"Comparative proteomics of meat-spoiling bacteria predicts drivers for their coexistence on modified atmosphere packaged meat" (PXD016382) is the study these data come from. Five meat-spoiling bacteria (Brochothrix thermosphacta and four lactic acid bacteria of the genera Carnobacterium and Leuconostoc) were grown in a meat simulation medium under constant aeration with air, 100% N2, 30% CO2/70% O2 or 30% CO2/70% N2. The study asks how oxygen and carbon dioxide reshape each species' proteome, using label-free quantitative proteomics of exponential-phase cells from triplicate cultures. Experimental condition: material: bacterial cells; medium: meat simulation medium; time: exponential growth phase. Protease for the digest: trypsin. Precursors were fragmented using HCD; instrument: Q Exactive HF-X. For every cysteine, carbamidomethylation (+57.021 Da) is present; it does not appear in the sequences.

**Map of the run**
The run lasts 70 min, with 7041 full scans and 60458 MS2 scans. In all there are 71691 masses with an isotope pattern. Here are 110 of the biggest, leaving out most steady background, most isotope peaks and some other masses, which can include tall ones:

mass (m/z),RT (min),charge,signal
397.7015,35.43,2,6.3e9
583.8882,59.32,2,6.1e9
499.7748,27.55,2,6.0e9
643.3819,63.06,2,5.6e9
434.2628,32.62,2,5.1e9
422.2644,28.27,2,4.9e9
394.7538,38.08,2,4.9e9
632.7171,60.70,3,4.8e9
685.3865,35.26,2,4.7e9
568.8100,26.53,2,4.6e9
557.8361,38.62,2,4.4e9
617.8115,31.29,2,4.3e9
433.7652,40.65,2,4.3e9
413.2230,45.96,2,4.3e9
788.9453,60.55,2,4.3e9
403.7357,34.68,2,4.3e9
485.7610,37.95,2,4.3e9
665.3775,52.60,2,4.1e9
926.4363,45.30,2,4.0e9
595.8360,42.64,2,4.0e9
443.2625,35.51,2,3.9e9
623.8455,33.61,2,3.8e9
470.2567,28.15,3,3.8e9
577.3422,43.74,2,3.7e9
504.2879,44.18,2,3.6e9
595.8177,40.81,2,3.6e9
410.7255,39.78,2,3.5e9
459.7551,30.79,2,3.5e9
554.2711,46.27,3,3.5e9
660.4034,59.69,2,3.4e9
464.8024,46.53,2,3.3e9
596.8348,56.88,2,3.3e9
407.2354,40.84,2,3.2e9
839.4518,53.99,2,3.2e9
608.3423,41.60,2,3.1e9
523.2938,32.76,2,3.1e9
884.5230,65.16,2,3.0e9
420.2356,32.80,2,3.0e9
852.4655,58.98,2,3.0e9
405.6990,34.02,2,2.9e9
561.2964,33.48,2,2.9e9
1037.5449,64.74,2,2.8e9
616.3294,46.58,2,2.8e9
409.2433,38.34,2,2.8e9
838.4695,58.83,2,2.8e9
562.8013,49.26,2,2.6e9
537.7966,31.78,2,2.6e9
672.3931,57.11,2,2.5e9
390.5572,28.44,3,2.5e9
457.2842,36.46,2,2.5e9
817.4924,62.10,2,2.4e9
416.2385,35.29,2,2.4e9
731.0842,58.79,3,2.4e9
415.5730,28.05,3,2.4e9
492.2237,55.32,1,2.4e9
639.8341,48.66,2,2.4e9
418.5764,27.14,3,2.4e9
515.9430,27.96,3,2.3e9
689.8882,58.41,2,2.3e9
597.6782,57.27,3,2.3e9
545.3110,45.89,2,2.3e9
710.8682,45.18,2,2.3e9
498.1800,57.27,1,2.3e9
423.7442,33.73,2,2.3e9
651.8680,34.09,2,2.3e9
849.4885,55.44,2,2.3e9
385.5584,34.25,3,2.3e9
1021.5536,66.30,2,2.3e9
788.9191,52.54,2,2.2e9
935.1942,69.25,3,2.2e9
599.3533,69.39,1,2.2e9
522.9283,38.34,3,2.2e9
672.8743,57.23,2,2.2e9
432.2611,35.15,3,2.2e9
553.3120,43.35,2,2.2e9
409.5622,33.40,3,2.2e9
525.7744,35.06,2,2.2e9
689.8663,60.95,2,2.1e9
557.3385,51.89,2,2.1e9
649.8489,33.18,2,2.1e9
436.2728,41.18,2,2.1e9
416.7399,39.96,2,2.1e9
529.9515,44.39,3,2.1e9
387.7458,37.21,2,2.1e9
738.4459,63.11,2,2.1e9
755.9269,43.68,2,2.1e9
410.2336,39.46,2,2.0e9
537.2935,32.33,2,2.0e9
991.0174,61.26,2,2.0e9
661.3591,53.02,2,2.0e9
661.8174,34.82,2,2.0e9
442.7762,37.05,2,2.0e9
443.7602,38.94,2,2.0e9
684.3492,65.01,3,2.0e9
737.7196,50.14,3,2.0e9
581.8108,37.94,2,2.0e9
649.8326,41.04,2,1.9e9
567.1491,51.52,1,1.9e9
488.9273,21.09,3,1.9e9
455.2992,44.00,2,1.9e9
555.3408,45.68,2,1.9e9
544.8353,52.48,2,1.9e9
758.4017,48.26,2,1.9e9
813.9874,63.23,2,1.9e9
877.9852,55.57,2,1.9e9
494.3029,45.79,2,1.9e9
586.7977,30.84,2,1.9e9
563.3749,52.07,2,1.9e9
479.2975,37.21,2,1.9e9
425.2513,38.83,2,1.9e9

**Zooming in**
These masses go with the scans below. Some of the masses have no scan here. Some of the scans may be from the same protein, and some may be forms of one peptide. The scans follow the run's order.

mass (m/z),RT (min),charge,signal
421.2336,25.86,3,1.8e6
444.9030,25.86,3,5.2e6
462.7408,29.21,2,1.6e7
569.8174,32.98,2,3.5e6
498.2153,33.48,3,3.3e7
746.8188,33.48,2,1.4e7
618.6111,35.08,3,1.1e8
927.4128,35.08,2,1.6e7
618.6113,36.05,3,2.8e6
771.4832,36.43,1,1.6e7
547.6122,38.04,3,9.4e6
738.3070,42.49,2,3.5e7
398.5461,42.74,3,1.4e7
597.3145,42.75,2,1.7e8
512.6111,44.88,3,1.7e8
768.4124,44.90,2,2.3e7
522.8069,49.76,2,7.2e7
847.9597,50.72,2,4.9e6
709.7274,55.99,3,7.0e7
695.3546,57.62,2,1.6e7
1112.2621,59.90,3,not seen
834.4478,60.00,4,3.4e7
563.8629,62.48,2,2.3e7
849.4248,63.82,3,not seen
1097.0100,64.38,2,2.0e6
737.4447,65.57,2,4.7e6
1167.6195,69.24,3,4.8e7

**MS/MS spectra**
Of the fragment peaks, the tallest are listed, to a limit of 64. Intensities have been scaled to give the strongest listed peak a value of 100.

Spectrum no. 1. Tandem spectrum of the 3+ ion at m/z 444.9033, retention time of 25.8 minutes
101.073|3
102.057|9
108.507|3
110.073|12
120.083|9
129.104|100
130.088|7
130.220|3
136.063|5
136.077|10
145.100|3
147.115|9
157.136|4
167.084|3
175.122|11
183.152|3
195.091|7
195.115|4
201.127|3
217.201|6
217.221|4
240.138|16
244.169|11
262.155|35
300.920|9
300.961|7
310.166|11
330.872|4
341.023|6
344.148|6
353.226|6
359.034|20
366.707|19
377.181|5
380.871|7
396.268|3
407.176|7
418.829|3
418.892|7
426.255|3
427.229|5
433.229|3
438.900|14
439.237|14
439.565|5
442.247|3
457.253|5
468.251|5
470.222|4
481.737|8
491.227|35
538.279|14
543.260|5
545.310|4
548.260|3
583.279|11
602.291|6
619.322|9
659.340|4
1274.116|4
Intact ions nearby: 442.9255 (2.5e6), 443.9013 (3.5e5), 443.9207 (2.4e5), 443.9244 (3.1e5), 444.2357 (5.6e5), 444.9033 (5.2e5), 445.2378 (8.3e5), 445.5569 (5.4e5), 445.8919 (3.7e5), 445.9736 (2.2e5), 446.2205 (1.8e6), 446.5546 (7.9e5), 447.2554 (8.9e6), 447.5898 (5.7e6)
Marked peaks: 175.122 y1+, 262.155 y2+, 377.181 y3+, 491.227 y4+, 619.322 y5+, 310.166 y5++, 366.707 y6++, 481.737 y8++, 538.279 y9++, 602.291 y5-NH3+, 240.138 b2-H2O+, 353.226 b3-H2O+, 468.251 b4-H2O+, 583.279 b5-H2O+, 102.057 a1+, 438.900 p-H2O+++, 344.148 int(LDD), 439.237 p-H2O+++ iso1
Top candidate: EKLDDIKNDSR
Estimated confidence: 99%

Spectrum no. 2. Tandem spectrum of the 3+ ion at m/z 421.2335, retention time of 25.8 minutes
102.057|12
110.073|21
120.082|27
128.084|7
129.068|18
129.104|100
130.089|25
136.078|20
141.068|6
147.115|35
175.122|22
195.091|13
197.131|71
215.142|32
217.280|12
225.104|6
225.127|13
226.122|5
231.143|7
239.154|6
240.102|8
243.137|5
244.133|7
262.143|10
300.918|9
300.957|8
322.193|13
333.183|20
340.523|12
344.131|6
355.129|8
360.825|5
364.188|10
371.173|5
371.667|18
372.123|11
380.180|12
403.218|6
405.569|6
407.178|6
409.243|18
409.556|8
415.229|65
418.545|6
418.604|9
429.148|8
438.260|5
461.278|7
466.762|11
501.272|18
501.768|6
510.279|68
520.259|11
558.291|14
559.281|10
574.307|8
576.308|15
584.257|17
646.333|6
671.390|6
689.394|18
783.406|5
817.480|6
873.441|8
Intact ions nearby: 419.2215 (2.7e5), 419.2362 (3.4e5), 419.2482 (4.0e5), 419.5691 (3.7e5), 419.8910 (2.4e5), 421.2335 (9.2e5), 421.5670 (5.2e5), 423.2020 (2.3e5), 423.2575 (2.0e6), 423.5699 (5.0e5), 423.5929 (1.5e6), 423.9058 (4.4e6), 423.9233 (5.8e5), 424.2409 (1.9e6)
Marked peaks: 147.115 y1+, 262.143 y2+, 333.183 y3+, 461.278 y4+, 231.143 y4++, 576.308 y5+, 689.394 y6+, 817.480 y7+, 409.243 y7++, 466.762 y8++, 510.279 y9++, 340.523 y9+++, 243.137 b2+, 558.291 b10++, 129.104 y1-H2O+, 130.089 y1-NH3+, 244.133 y2-H2O+, 559.281 y5-NH3+, 671.390 y6-H2O+, 501.272 y9-H2O++, 501.768 y9-NH3++, 225.127 b2-H2O+, 783.406 b7-H2O+, 102.057 a1+, 215.142 a2+, 415.229 p-H2O+++
Top candidate: ELSDKIDKADK
Estimated confidence: 99%

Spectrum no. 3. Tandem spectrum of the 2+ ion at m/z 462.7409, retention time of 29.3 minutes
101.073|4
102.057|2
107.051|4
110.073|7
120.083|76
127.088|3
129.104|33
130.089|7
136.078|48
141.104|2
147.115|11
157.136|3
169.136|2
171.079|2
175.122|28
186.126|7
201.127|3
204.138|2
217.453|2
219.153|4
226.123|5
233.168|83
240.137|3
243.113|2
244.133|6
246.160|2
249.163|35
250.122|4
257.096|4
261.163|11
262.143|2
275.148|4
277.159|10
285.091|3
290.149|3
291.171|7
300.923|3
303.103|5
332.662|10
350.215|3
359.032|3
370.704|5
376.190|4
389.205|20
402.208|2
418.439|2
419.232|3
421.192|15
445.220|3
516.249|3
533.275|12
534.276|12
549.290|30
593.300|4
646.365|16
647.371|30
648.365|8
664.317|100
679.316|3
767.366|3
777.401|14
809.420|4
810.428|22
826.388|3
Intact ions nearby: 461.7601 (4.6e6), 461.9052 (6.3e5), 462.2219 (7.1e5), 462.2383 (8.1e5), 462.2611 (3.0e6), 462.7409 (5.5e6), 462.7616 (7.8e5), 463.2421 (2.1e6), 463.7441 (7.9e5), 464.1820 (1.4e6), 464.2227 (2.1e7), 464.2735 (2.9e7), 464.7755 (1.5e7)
Marked peaks: 175.122 y1+, 290.149 y2+, 421.192 y3+, 549.290 y4+, 275.148 y4++, 664.317 y5+, 332.662 y5++, 777.401 y6+, 389.205 y6++, 261.163 b2+, 376.190 b3+, 244.133 b4-NH3++, 233.168 a2+, 120.083 Imm-F
Top candidate: FIDKMDR
Estimated confidence: 99%

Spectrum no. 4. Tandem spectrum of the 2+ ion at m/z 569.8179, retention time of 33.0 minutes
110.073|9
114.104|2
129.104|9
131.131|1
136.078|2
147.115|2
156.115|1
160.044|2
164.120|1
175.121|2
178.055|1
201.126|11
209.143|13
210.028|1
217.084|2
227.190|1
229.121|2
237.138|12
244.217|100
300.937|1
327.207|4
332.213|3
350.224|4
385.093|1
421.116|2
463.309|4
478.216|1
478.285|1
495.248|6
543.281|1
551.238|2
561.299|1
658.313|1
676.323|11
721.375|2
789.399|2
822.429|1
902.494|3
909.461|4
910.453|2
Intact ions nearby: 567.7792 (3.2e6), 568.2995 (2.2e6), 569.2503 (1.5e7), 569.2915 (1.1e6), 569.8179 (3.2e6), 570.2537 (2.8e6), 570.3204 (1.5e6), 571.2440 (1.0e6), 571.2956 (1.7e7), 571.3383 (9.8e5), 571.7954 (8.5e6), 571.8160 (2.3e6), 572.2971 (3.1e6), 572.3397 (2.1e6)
Marked peaks: 478.216 y4+, 676.323 y6+, 902.494 y8+, 237.138 b2+, 350.224 b3+, 463.309 b4+, 658.313 y6-H2O+, 332.213 b3-H2O+, 209.143 a2+, 561.299 p-NH3++, 327.207 int(PTK), 543.281 int(PTKTD), 110.073 Imm-H
Top candidate: HVLIPTKTDD
Estimated confidence: 70%
Other candidates: another sequence or form (prob. 30%)

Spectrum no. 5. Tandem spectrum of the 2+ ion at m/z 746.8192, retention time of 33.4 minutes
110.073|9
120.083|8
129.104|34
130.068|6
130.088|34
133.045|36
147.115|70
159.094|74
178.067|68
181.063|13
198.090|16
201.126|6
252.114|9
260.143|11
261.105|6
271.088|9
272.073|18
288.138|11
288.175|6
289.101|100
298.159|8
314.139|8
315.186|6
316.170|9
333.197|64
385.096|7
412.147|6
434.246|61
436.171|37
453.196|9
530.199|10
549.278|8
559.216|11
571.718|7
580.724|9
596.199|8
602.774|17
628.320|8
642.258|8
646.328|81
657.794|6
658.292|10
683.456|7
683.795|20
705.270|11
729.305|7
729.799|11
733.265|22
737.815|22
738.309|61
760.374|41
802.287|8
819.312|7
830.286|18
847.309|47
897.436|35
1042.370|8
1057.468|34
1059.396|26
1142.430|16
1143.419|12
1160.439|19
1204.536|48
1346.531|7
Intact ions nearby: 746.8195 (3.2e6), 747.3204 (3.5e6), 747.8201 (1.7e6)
Marked peaks: 147.115 y1+, 333.197 y2+, 434.246 y3+, 549.278 y4+, 646.328 y5+, 760.374 y6+, 897.436 y7+, 1057.468 y8+, 1204.536 y9+, 602.774 y9++, 289.101 b2+, 436.171 b3+, 596.199 b4+, 733.265 b5+, 847.309 b6+, 1059.396 b8+, 530.199 b8++, 1160.439 b9+, 580.724 b9++, 1346.531 b10+, 129.104 y1-H2O+, 130.088 y1-NH3+, 315.186 y2-H2O+, 316.170 y2-NH3+, 628.320 y5-H2O+, 657.794 y10-H2O++, 658.292 y10-NH3++, 271.088 b2-H2O+, 272.073 b2-NH3+, 830.286 b6-NH3+, 1042.370 b8-NH3+, 1142.430 b9-H2O+, 1143.419 b9-NH3+, 571.718 b9-H2O++, 133.045 a1+, 261.105 a2+, 705.270 a5+, 819.312 a6+, 737.815 p-H2O++, 738.309 p-NH3++, 252.114 int(HN), 260.143 int(TW-CO), 288.138 int(TW), 314.139 int(PDT), 412.147 int(CHN), 559.216 int(FCHN), 110.073 Imm-H, 120.083 Imm-F, 159.094 Imm-W
Top candidate: CQFCHNPDTWK
Estimated confidence: 99%

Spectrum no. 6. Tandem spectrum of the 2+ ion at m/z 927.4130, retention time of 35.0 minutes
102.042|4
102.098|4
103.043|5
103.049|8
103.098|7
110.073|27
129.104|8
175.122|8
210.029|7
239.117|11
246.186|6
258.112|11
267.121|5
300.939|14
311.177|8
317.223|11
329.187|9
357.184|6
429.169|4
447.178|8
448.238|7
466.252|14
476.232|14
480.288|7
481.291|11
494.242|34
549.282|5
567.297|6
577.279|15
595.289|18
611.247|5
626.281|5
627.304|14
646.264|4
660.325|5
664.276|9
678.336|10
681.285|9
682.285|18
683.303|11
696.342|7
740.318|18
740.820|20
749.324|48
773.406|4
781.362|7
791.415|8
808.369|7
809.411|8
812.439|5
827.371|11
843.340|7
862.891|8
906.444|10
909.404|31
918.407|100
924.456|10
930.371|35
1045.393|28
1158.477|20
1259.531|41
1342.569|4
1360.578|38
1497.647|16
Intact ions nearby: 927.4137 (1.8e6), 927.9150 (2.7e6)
Marked peaks: 175.122 y1+, 626.281 y5+, 683.303 y6+, 843.340 y7+, 930.371 y8+, 1045.393 y9+, 1158.477 y10+, 1259.531 y11+, 1360.578 y12+, 1497.647 y13+, 749.324 y13++, 827.371 y15++, 862.891 y16++, 258.112 b3+, 357.184 b4+, 494.242 b5+, 595.289 b6+, 696.342 b7+, 924.456 b9+, 1342.569 y12-H2O+, 740.318 y13-H2O++, 740.820 y13-NH3++, 476.232 b5-H2O+, 577.279 b6-H2O+, 678.336 b7-H2O+, 791.415 b8-H2O+, 906.444 b9-H2O+, 329.187 a4+, 567.297 a6+, 918.407 p-H2O++, 239.117 int(HT), 110.073 Imm-H
Top candidate: EAGVHTTIDSCGGCFSR
Estimated confidence: 99%

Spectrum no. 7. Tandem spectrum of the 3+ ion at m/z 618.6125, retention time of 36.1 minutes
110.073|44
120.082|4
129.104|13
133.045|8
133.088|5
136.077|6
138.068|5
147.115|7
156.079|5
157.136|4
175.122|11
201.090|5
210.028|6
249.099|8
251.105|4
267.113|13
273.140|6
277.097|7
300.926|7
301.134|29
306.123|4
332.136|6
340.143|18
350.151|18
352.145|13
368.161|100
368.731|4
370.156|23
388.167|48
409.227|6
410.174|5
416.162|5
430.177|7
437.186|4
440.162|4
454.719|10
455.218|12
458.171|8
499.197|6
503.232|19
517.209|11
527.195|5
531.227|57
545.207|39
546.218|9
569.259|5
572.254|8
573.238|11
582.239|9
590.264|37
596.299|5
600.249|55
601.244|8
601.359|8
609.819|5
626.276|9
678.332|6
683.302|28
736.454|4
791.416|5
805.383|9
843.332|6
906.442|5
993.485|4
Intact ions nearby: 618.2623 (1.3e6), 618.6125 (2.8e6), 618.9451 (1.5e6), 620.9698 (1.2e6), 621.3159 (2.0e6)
Same neutral mass as scan 6, at another charge. The peaks in common include that scan's y1+, y5+, y6+ and y7+.
Marked peaks: 175.122 y1+, 409.227 y3+, 569.259 y4+, 626.276 y5+, 683.302 y6+, 843.332 y7+, 201.090 b2+, 678.332 b7-H2O+, 791.416 b8-H2O+, 906.442 b9-H2O+, 993.485 b10-H2O+, 110.073 Imm-H, 120.082 Imm-F, 133.045 Imm-C(cam)
Top candidate: EAGVHTTIDSCGGCFSR
Estimated confidence: 90%

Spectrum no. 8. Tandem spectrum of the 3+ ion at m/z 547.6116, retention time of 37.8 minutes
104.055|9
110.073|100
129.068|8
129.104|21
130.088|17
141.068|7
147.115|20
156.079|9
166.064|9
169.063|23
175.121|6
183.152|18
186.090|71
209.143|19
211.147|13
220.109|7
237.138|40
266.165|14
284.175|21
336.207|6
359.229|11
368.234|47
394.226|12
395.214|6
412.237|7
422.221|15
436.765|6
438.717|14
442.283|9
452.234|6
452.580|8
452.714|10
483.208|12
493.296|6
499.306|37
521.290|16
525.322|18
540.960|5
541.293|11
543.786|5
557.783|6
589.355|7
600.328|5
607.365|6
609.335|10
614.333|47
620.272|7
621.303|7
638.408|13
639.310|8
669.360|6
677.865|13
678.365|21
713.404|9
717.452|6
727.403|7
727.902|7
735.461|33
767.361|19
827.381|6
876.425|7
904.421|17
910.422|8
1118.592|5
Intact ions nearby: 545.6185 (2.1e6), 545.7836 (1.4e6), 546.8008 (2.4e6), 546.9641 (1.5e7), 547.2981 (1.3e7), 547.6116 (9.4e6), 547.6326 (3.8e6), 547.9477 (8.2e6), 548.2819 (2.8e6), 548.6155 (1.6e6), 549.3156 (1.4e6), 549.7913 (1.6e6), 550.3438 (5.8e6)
Marked peaks: 175.121 y1+, 442.283 y4+, 499.306 y5+, 614.333 y6+, 713.404 y7+, 237.138 b2+, 827.381 b8+, 621.303 b6-H2O+, 910.422 b9-H2O+, 209.143 a2+, 104.055 Imm-M, 110.073 Imm-H
Top candidate: VHSVESMGTVDGPGIR
Estimated confidence: 90%

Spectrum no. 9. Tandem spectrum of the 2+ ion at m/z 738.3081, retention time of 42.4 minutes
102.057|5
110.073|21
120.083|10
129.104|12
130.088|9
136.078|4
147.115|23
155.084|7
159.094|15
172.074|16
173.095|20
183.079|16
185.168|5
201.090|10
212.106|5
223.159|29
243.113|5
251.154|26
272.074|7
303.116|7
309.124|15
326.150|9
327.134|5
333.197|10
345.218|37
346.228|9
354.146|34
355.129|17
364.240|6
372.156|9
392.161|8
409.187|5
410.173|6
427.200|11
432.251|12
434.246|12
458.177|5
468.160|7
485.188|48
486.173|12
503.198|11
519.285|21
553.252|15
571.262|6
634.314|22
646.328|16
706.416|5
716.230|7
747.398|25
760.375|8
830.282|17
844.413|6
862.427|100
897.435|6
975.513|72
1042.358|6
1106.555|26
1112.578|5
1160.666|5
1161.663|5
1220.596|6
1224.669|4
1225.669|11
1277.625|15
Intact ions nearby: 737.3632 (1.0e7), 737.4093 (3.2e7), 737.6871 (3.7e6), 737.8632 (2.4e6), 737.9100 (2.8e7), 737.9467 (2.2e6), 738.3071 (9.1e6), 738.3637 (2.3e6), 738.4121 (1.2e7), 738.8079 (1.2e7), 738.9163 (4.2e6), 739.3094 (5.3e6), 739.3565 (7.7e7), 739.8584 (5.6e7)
Relative to scan 5, the neutral mass is about 17.02 Da lighter. Recurring here: scan 5's y1+, y2+, y3+, y5+, y6+ and y7+. Moved by the same mass: that scan's b2+ to 272.074, b6+ to 830.282, b8+ to 1042.358.
Marked peaks: 147.115 y1+, 333.197 y2+, 434.246 y3+, 646.328 y5+, 760.375 y6+, 897.435 y7+, 272.074 b2+, 830.282 b6+, 1042.358 b8+, 129.104 y1-H2O+, 130.088 y1-NH3+, 110.073 Imm-H, 120.083 Imm-F, 159.094 Imm-W
Top candidate: CQ[Ammonia-loss]FCHNPDTWK
Estimated confidence: 75%
Other candidates: another sequence or form (prob. 25%)

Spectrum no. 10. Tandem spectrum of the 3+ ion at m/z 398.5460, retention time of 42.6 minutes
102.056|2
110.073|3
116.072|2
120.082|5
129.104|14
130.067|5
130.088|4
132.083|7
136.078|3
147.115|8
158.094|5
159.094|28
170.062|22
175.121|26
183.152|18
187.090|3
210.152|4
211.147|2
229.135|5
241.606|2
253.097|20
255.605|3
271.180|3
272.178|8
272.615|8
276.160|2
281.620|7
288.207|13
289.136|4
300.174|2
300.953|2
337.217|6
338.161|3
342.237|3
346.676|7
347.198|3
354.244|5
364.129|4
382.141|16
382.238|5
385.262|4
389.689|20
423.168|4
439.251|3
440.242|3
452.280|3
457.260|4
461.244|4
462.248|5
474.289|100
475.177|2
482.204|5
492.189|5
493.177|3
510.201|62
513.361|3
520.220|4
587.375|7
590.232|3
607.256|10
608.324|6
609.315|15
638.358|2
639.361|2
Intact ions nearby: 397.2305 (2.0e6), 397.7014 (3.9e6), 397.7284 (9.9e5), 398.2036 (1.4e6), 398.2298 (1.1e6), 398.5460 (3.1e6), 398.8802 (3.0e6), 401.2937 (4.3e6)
Marked peaks: 175.121 y1+, 288.207 y2+, 474.289 y3+, 587.375 y4+, 253.097 b2+, 382.141 b3+, 510.201 b4+, 255.605 b4++, 607.256 b5+, 158.094 y1-NH3+, 271.180 y2-NH3+, 457.260 y3-NH3+, 229.135 y3-NH3++, 364.129 b3-H2O+, 492.189 b4-H2O+, 493.177 b4-NH3+, 590.232 b5-NH3+, 482.204 a4+, 183.152 int(PI-CO), 211.147 int(PI), 272.178 int(IW-CO), 300.174 int(IW), 102.056 Imm-E, 110.073 Imm-H, 159.094 Imm-W
Top candidate: DHEQPIWIR
Estimated confidence: 99%

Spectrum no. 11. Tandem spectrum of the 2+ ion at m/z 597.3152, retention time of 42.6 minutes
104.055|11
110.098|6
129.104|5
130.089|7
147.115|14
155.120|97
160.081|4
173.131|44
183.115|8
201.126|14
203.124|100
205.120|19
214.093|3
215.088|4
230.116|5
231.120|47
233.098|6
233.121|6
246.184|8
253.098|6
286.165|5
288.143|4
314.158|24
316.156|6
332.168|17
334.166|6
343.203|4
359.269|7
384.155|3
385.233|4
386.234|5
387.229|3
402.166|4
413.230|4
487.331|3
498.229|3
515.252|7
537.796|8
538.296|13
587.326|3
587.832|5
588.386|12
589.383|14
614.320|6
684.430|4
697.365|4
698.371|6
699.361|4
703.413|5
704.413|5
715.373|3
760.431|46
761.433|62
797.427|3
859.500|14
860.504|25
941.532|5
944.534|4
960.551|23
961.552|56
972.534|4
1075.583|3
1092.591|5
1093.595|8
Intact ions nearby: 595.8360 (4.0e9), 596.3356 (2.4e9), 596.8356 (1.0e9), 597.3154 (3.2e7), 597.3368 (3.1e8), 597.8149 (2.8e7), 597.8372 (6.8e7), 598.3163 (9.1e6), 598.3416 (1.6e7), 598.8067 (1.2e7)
Marked peaks: 684.430 y5+, 941.532 y7+, 253.098 b2+
Top candidate: DHEQPIWIR
Estimated confidence: 70%
Other candidates: HDEQPIWIR (prob. 5%); another sequence or form (prob. 25%)
The peaks leave doubt about the order of one residue pair.

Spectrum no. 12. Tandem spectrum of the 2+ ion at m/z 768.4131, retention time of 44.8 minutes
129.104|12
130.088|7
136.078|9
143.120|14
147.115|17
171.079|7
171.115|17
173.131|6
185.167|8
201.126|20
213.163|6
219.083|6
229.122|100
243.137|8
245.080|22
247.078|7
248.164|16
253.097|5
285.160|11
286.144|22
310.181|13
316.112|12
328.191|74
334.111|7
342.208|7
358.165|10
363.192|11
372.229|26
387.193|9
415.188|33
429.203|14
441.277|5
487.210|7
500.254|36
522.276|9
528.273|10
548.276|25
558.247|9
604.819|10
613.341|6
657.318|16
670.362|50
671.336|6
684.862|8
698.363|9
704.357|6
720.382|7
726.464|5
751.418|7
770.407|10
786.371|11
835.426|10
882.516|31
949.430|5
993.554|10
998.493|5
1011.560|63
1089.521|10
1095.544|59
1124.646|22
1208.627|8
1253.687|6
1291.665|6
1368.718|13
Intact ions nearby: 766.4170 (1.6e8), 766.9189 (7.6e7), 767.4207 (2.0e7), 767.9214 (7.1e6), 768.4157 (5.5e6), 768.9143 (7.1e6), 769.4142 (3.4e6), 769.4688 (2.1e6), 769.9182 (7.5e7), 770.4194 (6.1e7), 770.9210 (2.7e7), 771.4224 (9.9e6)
Marked peaks: 147.115 y1+, 310.181 y2+, 698.363 y6+, 835.426 y7+, 998.493 y8+, 1095.544 y9+, 548.276 y9++, 1208.627 y10+, 604.819 y10++, 229.122 b2+, 328.191 b3+, 441.277 b4+, 129.104 y1-H2O+, 130.088 y1-NH3+, 201.126 a2+, 342.208 int(EVL), 136.078 Imm-Y
Top candidate: VEVLPYHTMGVYK
Estimated confidence: 99%

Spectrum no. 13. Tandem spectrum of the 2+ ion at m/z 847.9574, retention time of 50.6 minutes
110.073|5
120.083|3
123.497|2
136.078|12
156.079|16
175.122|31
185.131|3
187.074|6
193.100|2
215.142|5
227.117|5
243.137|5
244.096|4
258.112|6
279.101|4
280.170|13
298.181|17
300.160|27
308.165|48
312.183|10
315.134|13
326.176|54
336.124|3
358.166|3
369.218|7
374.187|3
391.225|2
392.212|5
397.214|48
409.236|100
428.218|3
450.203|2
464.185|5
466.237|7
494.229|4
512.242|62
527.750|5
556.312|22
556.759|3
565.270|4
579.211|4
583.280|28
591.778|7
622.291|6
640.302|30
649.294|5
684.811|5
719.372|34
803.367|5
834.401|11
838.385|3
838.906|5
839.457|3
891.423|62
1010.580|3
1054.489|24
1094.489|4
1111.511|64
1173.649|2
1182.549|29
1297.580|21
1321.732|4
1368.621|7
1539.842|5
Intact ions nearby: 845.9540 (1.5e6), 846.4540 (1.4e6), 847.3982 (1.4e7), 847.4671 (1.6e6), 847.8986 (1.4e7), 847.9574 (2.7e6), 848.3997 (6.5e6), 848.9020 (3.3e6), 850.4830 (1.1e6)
Marked peaks: none
Top candidate: unassigned

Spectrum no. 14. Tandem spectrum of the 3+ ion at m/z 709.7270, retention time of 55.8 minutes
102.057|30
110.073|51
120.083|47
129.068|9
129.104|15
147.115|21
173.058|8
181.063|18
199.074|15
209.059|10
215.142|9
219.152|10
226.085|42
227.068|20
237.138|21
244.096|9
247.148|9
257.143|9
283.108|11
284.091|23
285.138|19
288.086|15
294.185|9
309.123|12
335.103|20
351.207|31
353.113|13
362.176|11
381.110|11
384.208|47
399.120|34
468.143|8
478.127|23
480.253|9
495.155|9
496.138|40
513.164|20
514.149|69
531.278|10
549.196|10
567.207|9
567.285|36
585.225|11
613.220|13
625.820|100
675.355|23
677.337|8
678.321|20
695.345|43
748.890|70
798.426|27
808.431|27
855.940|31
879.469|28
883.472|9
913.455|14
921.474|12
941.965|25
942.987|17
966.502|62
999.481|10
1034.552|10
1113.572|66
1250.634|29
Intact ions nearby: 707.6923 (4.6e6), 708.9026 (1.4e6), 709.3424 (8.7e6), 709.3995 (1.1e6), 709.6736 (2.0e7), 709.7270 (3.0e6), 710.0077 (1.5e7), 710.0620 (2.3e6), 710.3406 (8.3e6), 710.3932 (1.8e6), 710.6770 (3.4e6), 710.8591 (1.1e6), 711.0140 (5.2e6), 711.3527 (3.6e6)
Marked peaks: 921.474 y7+, 1034.552 y8+, 883.472 b8+, 102.057 a1+, 215.142 a2+, 110.073 Imm-H, 120.083 Imm-F
Top candidate: ELTTRPNAPILDFAHYLR
Estimated confidence: 60%
Other candidates: another sequence or form (prob. 40%)

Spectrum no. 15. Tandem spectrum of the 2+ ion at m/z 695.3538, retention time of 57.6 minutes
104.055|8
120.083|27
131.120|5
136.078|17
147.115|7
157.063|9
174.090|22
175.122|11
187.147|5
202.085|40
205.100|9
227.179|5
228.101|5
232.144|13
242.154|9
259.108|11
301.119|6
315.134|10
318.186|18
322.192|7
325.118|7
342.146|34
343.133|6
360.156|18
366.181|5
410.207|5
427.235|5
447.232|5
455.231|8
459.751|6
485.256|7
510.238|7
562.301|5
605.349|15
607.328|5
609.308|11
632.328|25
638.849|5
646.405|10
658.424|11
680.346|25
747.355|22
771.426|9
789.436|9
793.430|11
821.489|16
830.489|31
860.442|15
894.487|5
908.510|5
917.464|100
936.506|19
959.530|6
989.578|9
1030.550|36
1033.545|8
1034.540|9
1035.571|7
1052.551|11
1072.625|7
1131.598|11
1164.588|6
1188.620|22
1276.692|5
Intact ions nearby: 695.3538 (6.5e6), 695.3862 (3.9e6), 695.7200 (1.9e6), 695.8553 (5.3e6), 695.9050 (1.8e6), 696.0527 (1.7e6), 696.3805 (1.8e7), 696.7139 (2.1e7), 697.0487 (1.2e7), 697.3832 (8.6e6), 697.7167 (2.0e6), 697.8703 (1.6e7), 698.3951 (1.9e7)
Marked peaks: 175.122 y1+, 322.192 y2+, 485.256 y3+, 632.328 y4+, 747.355 y5+, 860.442 y6+, 917.464 y7+, 1030.550 y8+, 1131.598 y9+, 1188.620 y10+, 202.085 b2+, 259.108 b3+, 360.156 b4+, 342.146 b4-H2O+, 343.133 b4-NH3+, 455.231 b5-H2O+, 174.090 a2+, 120.083 Imm-F, 136.078 Imm-Y
Top candidate: NSGTIGLDFYFR
Estimated confidence: 99%

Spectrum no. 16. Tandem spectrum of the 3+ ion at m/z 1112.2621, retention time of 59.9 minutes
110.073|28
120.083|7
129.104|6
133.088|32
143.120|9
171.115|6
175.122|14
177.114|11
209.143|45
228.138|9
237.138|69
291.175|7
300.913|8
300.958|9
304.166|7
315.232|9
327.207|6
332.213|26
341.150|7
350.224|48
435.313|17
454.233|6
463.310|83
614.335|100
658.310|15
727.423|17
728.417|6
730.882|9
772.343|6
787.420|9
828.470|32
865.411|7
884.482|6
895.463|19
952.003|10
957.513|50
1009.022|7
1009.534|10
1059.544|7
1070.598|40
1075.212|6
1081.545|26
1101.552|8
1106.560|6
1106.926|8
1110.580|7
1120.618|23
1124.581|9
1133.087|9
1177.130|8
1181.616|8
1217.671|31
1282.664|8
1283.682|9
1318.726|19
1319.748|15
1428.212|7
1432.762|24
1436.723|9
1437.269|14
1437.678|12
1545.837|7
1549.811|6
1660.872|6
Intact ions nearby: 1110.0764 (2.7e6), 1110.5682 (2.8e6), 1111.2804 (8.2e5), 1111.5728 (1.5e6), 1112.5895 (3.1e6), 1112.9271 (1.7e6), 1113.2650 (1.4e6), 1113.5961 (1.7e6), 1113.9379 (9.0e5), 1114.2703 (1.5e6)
Marked peaks: 175.122 y1+, 304.166 y2+, 614.335 y5+, 727.423 y6+, 828.470 y7+, 957.513 y8+, 1070.598 y9+, 1318.726 y11+, 1432.762 y12+, 1545.837 y13+, 1660.872 y14+, 1436.723 y25++, 1549.811 y27++, 237.138 b2+, 350.224 b3+, 463.310 b4+, 1120.618 b10+, 1217.671 b11+, 730.882 b13++, 787.420 b14++, 895.463 b16++, 952.003 b17++, 1009.022 b18++, 1059.544 b19++, 1133.087 b20++, 1428.212 y25-NH3++, 332.213 b3-H2O+, 1124.581 b20-NH3++, 209.143 a2+, 435.313 a4+, 228.138 int(LN), 327.207 int(PTK), 341.150 int(DPQ), 454.233 int(PQDL), 658.310 int(PTKTDD), 110.073 Imm-H, 120.083 Imm-F
Top candidate: HVLIPTKTDDPQDLTDLNTFIETLPNVER
Estimated confidence: 99%

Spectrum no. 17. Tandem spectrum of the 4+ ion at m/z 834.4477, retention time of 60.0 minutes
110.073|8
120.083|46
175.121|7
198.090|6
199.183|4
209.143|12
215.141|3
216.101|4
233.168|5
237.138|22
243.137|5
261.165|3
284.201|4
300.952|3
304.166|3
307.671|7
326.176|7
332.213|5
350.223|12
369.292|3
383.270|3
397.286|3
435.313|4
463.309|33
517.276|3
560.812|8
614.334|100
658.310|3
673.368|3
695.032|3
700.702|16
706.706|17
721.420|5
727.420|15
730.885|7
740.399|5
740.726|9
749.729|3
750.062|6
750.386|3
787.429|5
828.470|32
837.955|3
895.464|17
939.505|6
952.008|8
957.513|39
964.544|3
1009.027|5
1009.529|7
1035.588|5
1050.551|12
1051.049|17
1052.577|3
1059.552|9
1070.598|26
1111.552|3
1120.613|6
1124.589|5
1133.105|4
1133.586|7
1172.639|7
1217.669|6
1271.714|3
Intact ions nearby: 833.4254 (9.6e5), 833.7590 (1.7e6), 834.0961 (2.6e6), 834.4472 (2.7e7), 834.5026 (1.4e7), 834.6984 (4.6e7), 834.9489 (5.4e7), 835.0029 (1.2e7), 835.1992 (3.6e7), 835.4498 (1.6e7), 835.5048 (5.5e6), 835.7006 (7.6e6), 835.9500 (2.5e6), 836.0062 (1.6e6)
Same neutral mass as scan 16, at another charge and at about the same time. Recurring here: that scan's b19++, y1+, y2+, y5+, y6+, y7+, y8+ and y9+.
Marked peaks: 175.121 y1+, 304.166 y2+, 517.276 y4+, 614.334 y5+, 307.671 y5++, 727.420 y6+, 828.470 y7+, 957.513 y8+, 1070.598 y9+, 237.138 b2+, 350.223 b3+, 463.309 b4+, 1120.613 b10+, 560.812 b10++, 1217.669 b11+, 673.368 b12++, 730.885 b13++, 787.429 b14++, 837.955 b15++, 895.464 b16++, 952.008 b17++, 1009.027 b18++, 1059.552 b19++, 706.706 b19+++, 939.505 y8-H2O+, 332.213 b3-H2O+, 1050.551 b19-H2O++, 1051.049 b19-NH3++, 209.143 a2+, 435.313 a4+, 198.090 int(NT-H2O), 215.141 int(LT), 216.101 int(NT), 233.168 int(FI-CO), 243.137 int(IE), 261.165 int(FI), 658.310 int(PTKTDD), 110.073 Imm-H, 120.083 Imm-F, 1009.529 b18++ iso1
Top candidate: HVLIPTKTDDPQDLTDLNTFIETLPNVER
Estimated confidence: 99%
Looks chimeric with: LIGIVHALEVSEFIK (2+), giving 284.201 b3+, 397.286 b4+, 964.544 y8+, 1035.588 y9+, 1271.714 y11+

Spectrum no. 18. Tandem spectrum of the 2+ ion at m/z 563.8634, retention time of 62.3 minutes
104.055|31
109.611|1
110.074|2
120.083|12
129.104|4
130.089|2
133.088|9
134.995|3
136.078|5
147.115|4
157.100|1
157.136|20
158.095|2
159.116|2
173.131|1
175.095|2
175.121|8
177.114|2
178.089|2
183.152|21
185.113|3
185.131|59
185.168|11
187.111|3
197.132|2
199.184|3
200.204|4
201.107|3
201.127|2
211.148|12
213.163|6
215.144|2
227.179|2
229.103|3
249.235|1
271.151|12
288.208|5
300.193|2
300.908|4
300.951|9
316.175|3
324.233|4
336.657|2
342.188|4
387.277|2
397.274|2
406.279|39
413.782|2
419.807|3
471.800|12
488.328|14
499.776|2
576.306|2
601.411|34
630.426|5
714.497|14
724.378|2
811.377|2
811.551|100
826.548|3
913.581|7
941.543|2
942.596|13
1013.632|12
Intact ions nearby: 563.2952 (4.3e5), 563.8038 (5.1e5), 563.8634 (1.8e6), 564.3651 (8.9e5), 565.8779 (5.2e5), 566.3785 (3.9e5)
Marked peaks: 175.121 y1+, 288.208 y2+, 387.277 y3+, 488.328 y4+, 601.411 y5+, 714.497 y6+, 811.551 y7+, 406.279 y7++, 942.596 y8+, 471.800 y8++, 1013.632 y9+, 185.131 b2+, 316.175 b3+, 158.095 y1-NH3+, 397.274 y7-H2O++, 157.136 a2+, 173.131 int(TV-CO), 183.152 int(PI-CO), 185.168 int(VL-CO), 197.132 int(LT-H2O), 199.184 int(IL-CO), 201.107 int(MP-CO), 201.127 int(TV), 211.148 int(PI), 213.163 int(VL), 215.144 int(LT), 227.179 int(IL), 229.103 int(MP), 324.233 int(PIL), 342.188 int(MPI), 104.055 Imm-M
Top candidate: IAMPILTVLR
Estimated confidence: 99%

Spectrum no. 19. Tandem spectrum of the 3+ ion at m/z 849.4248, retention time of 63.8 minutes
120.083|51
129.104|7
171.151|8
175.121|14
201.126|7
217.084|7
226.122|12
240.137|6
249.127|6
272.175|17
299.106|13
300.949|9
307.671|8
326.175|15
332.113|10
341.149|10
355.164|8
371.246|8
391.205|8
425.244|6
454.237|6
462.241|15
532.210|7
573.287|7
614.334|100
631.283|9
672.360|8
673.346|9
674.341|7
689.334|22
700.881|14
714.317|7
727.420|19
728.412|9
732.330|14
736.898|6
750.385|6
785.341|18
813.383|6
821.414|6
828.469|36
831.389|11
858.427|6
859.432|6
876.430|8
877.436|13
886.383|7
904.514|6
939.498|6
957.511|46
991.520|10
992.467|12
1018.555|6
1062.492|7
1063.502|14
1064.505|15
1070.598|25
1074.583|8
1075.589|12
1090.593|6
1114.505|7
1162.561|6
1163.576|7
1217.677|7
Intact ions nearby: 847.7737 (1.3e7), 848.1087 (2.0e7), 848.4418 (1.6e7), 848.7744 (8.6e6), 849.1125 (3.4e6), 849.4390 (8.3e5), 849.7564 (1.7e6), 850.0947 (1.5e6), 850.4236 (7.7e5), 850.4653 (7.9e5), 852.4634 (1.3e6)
Relative to scan 17, this peptide measures about 788.51 Da lighter. Recurring here: scan 17's y1+, y5+, y5++, y6+, y7+, y8+ and y9+.
Marked peaks: 175.121 y1+, 614.334 y5+, 307.671 y5++, 727.420 y6+, 828.469 y7+, 957.511 y8+, 1070.598 y9+, 1217.677 y10+, 217.084 b2+, 332.113 b3+, 785.341 b7+, 886.383 b8+, 1114.505 b10+, 939.498 y8-H2O+, 226.122 int(PQ), 249.127 int(TF), 341.149 int(DPQ), 454.237 int(PQDL), 120.083 Imm-F
Top candidate: TDDPQDLTDLNTFIETLPNVER
Estimated confidence: 99%

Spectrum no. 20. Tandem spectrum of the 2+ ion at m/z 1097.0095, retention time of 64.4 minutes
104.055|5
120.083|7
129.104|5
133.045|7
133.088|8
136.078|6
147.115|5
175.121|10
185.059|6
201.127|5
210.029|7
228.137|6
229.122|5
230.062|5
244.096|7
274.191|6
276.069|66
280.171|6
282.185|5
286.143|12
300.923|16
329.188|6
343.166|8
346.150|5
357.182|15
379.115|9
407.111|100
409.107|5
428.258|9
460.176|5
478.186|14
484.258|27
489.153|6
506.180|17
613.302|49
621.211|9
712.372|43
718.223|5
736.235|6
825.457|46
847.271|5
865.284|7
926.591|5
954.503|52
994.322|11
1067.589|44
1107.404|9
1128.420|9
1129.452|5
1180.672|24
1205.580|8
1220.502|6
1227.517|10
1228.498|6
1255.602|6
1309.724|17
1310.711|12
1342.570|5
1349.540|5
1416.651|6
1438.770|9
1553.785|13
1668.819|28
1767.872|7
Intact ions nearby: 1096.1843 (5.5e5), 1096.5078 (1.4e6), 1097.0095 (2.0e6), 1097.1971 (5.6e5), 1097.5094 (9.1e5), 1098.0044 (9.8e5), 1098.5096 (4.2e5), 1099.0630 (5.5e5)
Marked peaks: none
Top candidate: no peptide assigned

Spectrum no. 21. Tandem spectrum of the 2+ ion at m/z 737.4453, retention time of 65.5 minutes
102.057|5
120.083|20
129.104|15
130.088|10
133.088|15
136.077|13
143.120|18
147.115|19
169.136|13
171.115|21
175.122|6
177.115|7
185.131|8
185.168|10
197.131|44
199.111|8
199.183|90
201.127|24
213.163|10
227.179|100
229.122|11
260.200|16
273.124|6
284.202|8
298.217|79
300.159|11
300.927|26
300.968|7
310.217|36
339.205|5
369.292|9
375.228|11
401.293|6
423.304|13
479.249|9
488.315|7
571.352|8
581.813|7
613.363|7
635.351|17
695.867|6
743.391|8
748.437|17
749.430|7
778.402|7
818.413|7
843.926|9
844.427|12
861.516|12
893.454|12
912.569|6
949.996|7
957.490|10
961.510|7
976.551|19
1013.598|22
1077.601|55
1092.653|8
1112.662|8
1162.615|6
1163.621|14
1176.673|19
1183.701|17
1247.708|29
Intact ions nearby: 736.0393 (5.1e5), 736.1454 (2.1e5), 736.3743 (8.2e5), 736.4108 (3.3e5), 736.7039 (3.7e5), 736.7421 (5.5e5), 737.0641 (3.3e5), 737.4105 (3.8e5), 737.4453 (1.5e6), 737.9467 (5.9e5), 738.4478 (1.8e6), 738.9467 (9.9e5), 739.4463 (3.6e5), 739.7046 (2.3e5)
Marked peaks: 147.115 y1+, 260.200 y2+, 375.228 y3+, 488.315 y4+, 635.351 y5+, 748.437 y6+, 861.516 y7+, 976.551 y8+, 1077.601 y9+, 1176.673 y10+, 1247.708 y11+, 227.179 b2+, 298.217 b3+, 613.363 b6+, 129.104 y1-H2O+, 130.088 y1-NH3+, 571.352 y5-CH4SO+, 1013.598 y9-CH4SO+, 1183.701 y11-CH4SO+, 199.183 a2+, 143.120 int(AV-CO), 171.115 int(AV), 185.131 int(LA), 201.127 int(VT), 229.122 int(DL), 284.202 int(LAV)
Top candidate: LLAVTDLIM[Oxidation]LDIK
Estimated confidence: 99%

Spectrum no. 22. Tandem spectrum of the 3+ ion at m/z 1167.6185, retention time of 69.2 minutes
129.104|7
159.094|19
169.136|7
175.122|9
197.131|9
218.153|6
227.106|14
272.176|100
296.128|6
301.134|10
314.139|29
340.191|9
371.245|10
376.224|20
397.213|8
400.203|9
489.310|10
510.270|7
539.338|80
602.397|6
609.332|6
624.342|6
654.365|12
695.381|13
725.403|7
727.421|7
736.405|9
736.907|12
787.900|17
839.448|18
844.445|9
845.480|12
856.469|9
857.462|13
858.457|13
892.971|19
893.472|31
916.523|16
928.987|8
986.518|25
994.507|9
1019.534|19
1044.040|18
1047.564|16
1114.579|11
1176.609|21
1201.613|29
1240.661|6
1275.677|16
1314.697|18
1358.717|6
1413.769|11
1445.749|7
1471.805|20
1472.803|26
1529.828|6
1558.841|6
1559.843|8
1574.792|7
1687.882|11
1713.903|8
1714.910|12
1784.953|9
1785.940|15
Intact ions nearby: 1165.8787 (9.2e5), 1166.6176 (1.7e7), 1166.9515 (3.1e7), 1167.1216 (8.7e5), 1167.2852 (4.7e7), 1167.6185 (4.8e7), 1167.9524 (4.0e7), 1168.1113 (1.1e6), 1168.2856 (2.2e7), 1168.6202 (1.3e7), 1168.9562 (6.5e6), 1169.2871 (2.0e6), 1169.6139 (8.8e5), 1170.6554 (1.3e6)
Marked peaks: 218.153 y2+, 376.224 y4+, 489.310 y5+, 602.397 y6+, 845.480 y8+, 916.523 y9+, 1047.564 y10+, 1176.609 y11+, 1275.677 y12+, 1471.805 y14+, 736.405 y14++, 1558.841 y15+, 1687.882 y16+, 844.445 y16++, 892.971 y17++, 727.421 b6+, 856.469 b7+, 1019.534 b8+, 510.270 b8++, 1358.717 b11+, 1713.903 b15+, 857.462 b15++, 129.104 y1-H2O+, 839.448 b7-NH3+, 296.128 int(PES-H2O), 314.139 int(PES), 340.191 int(PLE), 397.213 int(PLEG), 609.332 int(PESPVV), 624.342 int(PLEGIN), 159.094 Imm-W, 736.907 y14++ iso1, 893.472 y17++ iso1, 1472.803 y14+ iso1, 1559.843 y15+ iso1, 1714.910 b15+ iso1
Top candidate: WKELGLEYPLEGINAPESPVVEMANELLGTAK isolated at M+3
Estimated confidence: 95%

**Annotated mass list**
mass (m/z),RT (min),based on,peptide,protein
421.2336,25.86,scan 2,ELSDKIDKADK,Uncharacterized protein (A0A2X0QBR7)
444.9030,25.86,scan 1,EKLDDIKNDSR,Uncharacterized protein (A0A2X0QBR7)
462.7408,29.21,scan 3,FIDKMDR,pflA
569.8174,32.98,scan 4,HVLIPTKTDD (uncertain),"pflA, if the peptide is right"
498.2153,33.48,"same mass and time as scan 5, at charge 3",CQFCHNPDTWK,pflA
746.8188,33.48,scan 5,CQFCHNPDTWK,pflA
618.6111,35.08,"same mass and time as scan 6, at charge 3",EAGVHTTIDSCGGCFSR,pflA
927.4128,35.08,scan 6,EAGVHTTIDSCGGCFSR,pflA
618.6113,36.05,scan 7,EAGVHTTIDSCGGCFSR,pflA
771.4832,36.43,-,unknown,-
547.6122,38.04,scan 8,VHSVESMGTVDGPGIR,pflA
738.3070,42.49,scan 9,CQ[Ammonia-loss]FCHNPDTWK (uncertain),"pflA, if the peptide is right"
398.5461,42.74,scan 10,DHEQPIWIR,pflA
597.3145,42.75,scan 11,DHEQPIWIR (uncertain),"pflA, if the peptide is right"
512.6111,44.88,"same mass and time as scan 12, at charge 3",VEVLPYHTMGVYK,pflA
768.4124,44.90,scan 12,VEVLPYHTMGVYK,pflA
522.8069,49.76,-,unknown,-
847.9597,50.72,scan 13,unknown,-
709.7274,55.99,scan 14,ELTTRPNAPILDFAHYLR (uncertain),"pflA, if the peptide is right"
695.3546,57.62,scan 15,NSGTIGLDFYFR,DoxX family protein (A0A2X0QCK2)
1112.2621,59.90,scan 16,HVLIPTKTDDPQDLTDLNTFIETLPNVER,pflA
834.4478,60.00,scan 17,HVLIPTKTDDPQDLTDLNTFIETLPNVER,pflA
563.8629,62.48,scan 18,IAMPILTVLR,DoxX family protein (A0A2X0QCK2)
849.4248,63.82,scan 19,TDDPQDLTDLNTFIETLPNVER,pflA
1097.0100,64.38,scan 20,unknown,-
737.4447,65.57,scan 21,LLAVTDLIM[Oxidation]LDIK,pflA
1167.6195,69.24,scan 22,WKELGLEYPLEGINAPESPVVEMANELLGTAK isolated at M+3,pflA

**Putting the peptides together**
- Scans 1 and 2: 2 peptides of Uncharacterized protein (BTBSAS_10152, A0A2X0QBR7). These scans cover residues 194-204 and 207-217 of its 229 residues.
- Scans 3, 5, 6, 7, 8, 10, 12, 16, 17, 19, 21 and 22: 10 peptides of Pyruvate formate-lyase-activating enzyme (pflA, A0A1D2L398). These scans cover residues 9-24, 36-46, 99-115, 119-138 and 165-247 of its 249 residues. Scans 4, 9, 11 and 14 may belong here too.
- Scans 15 and 18: 2 peptides of DoxX family protein (BTBSAS_100003, A0A2X0QCK2). These scans cover residues 10-19 and 141-152 of its 166 residues.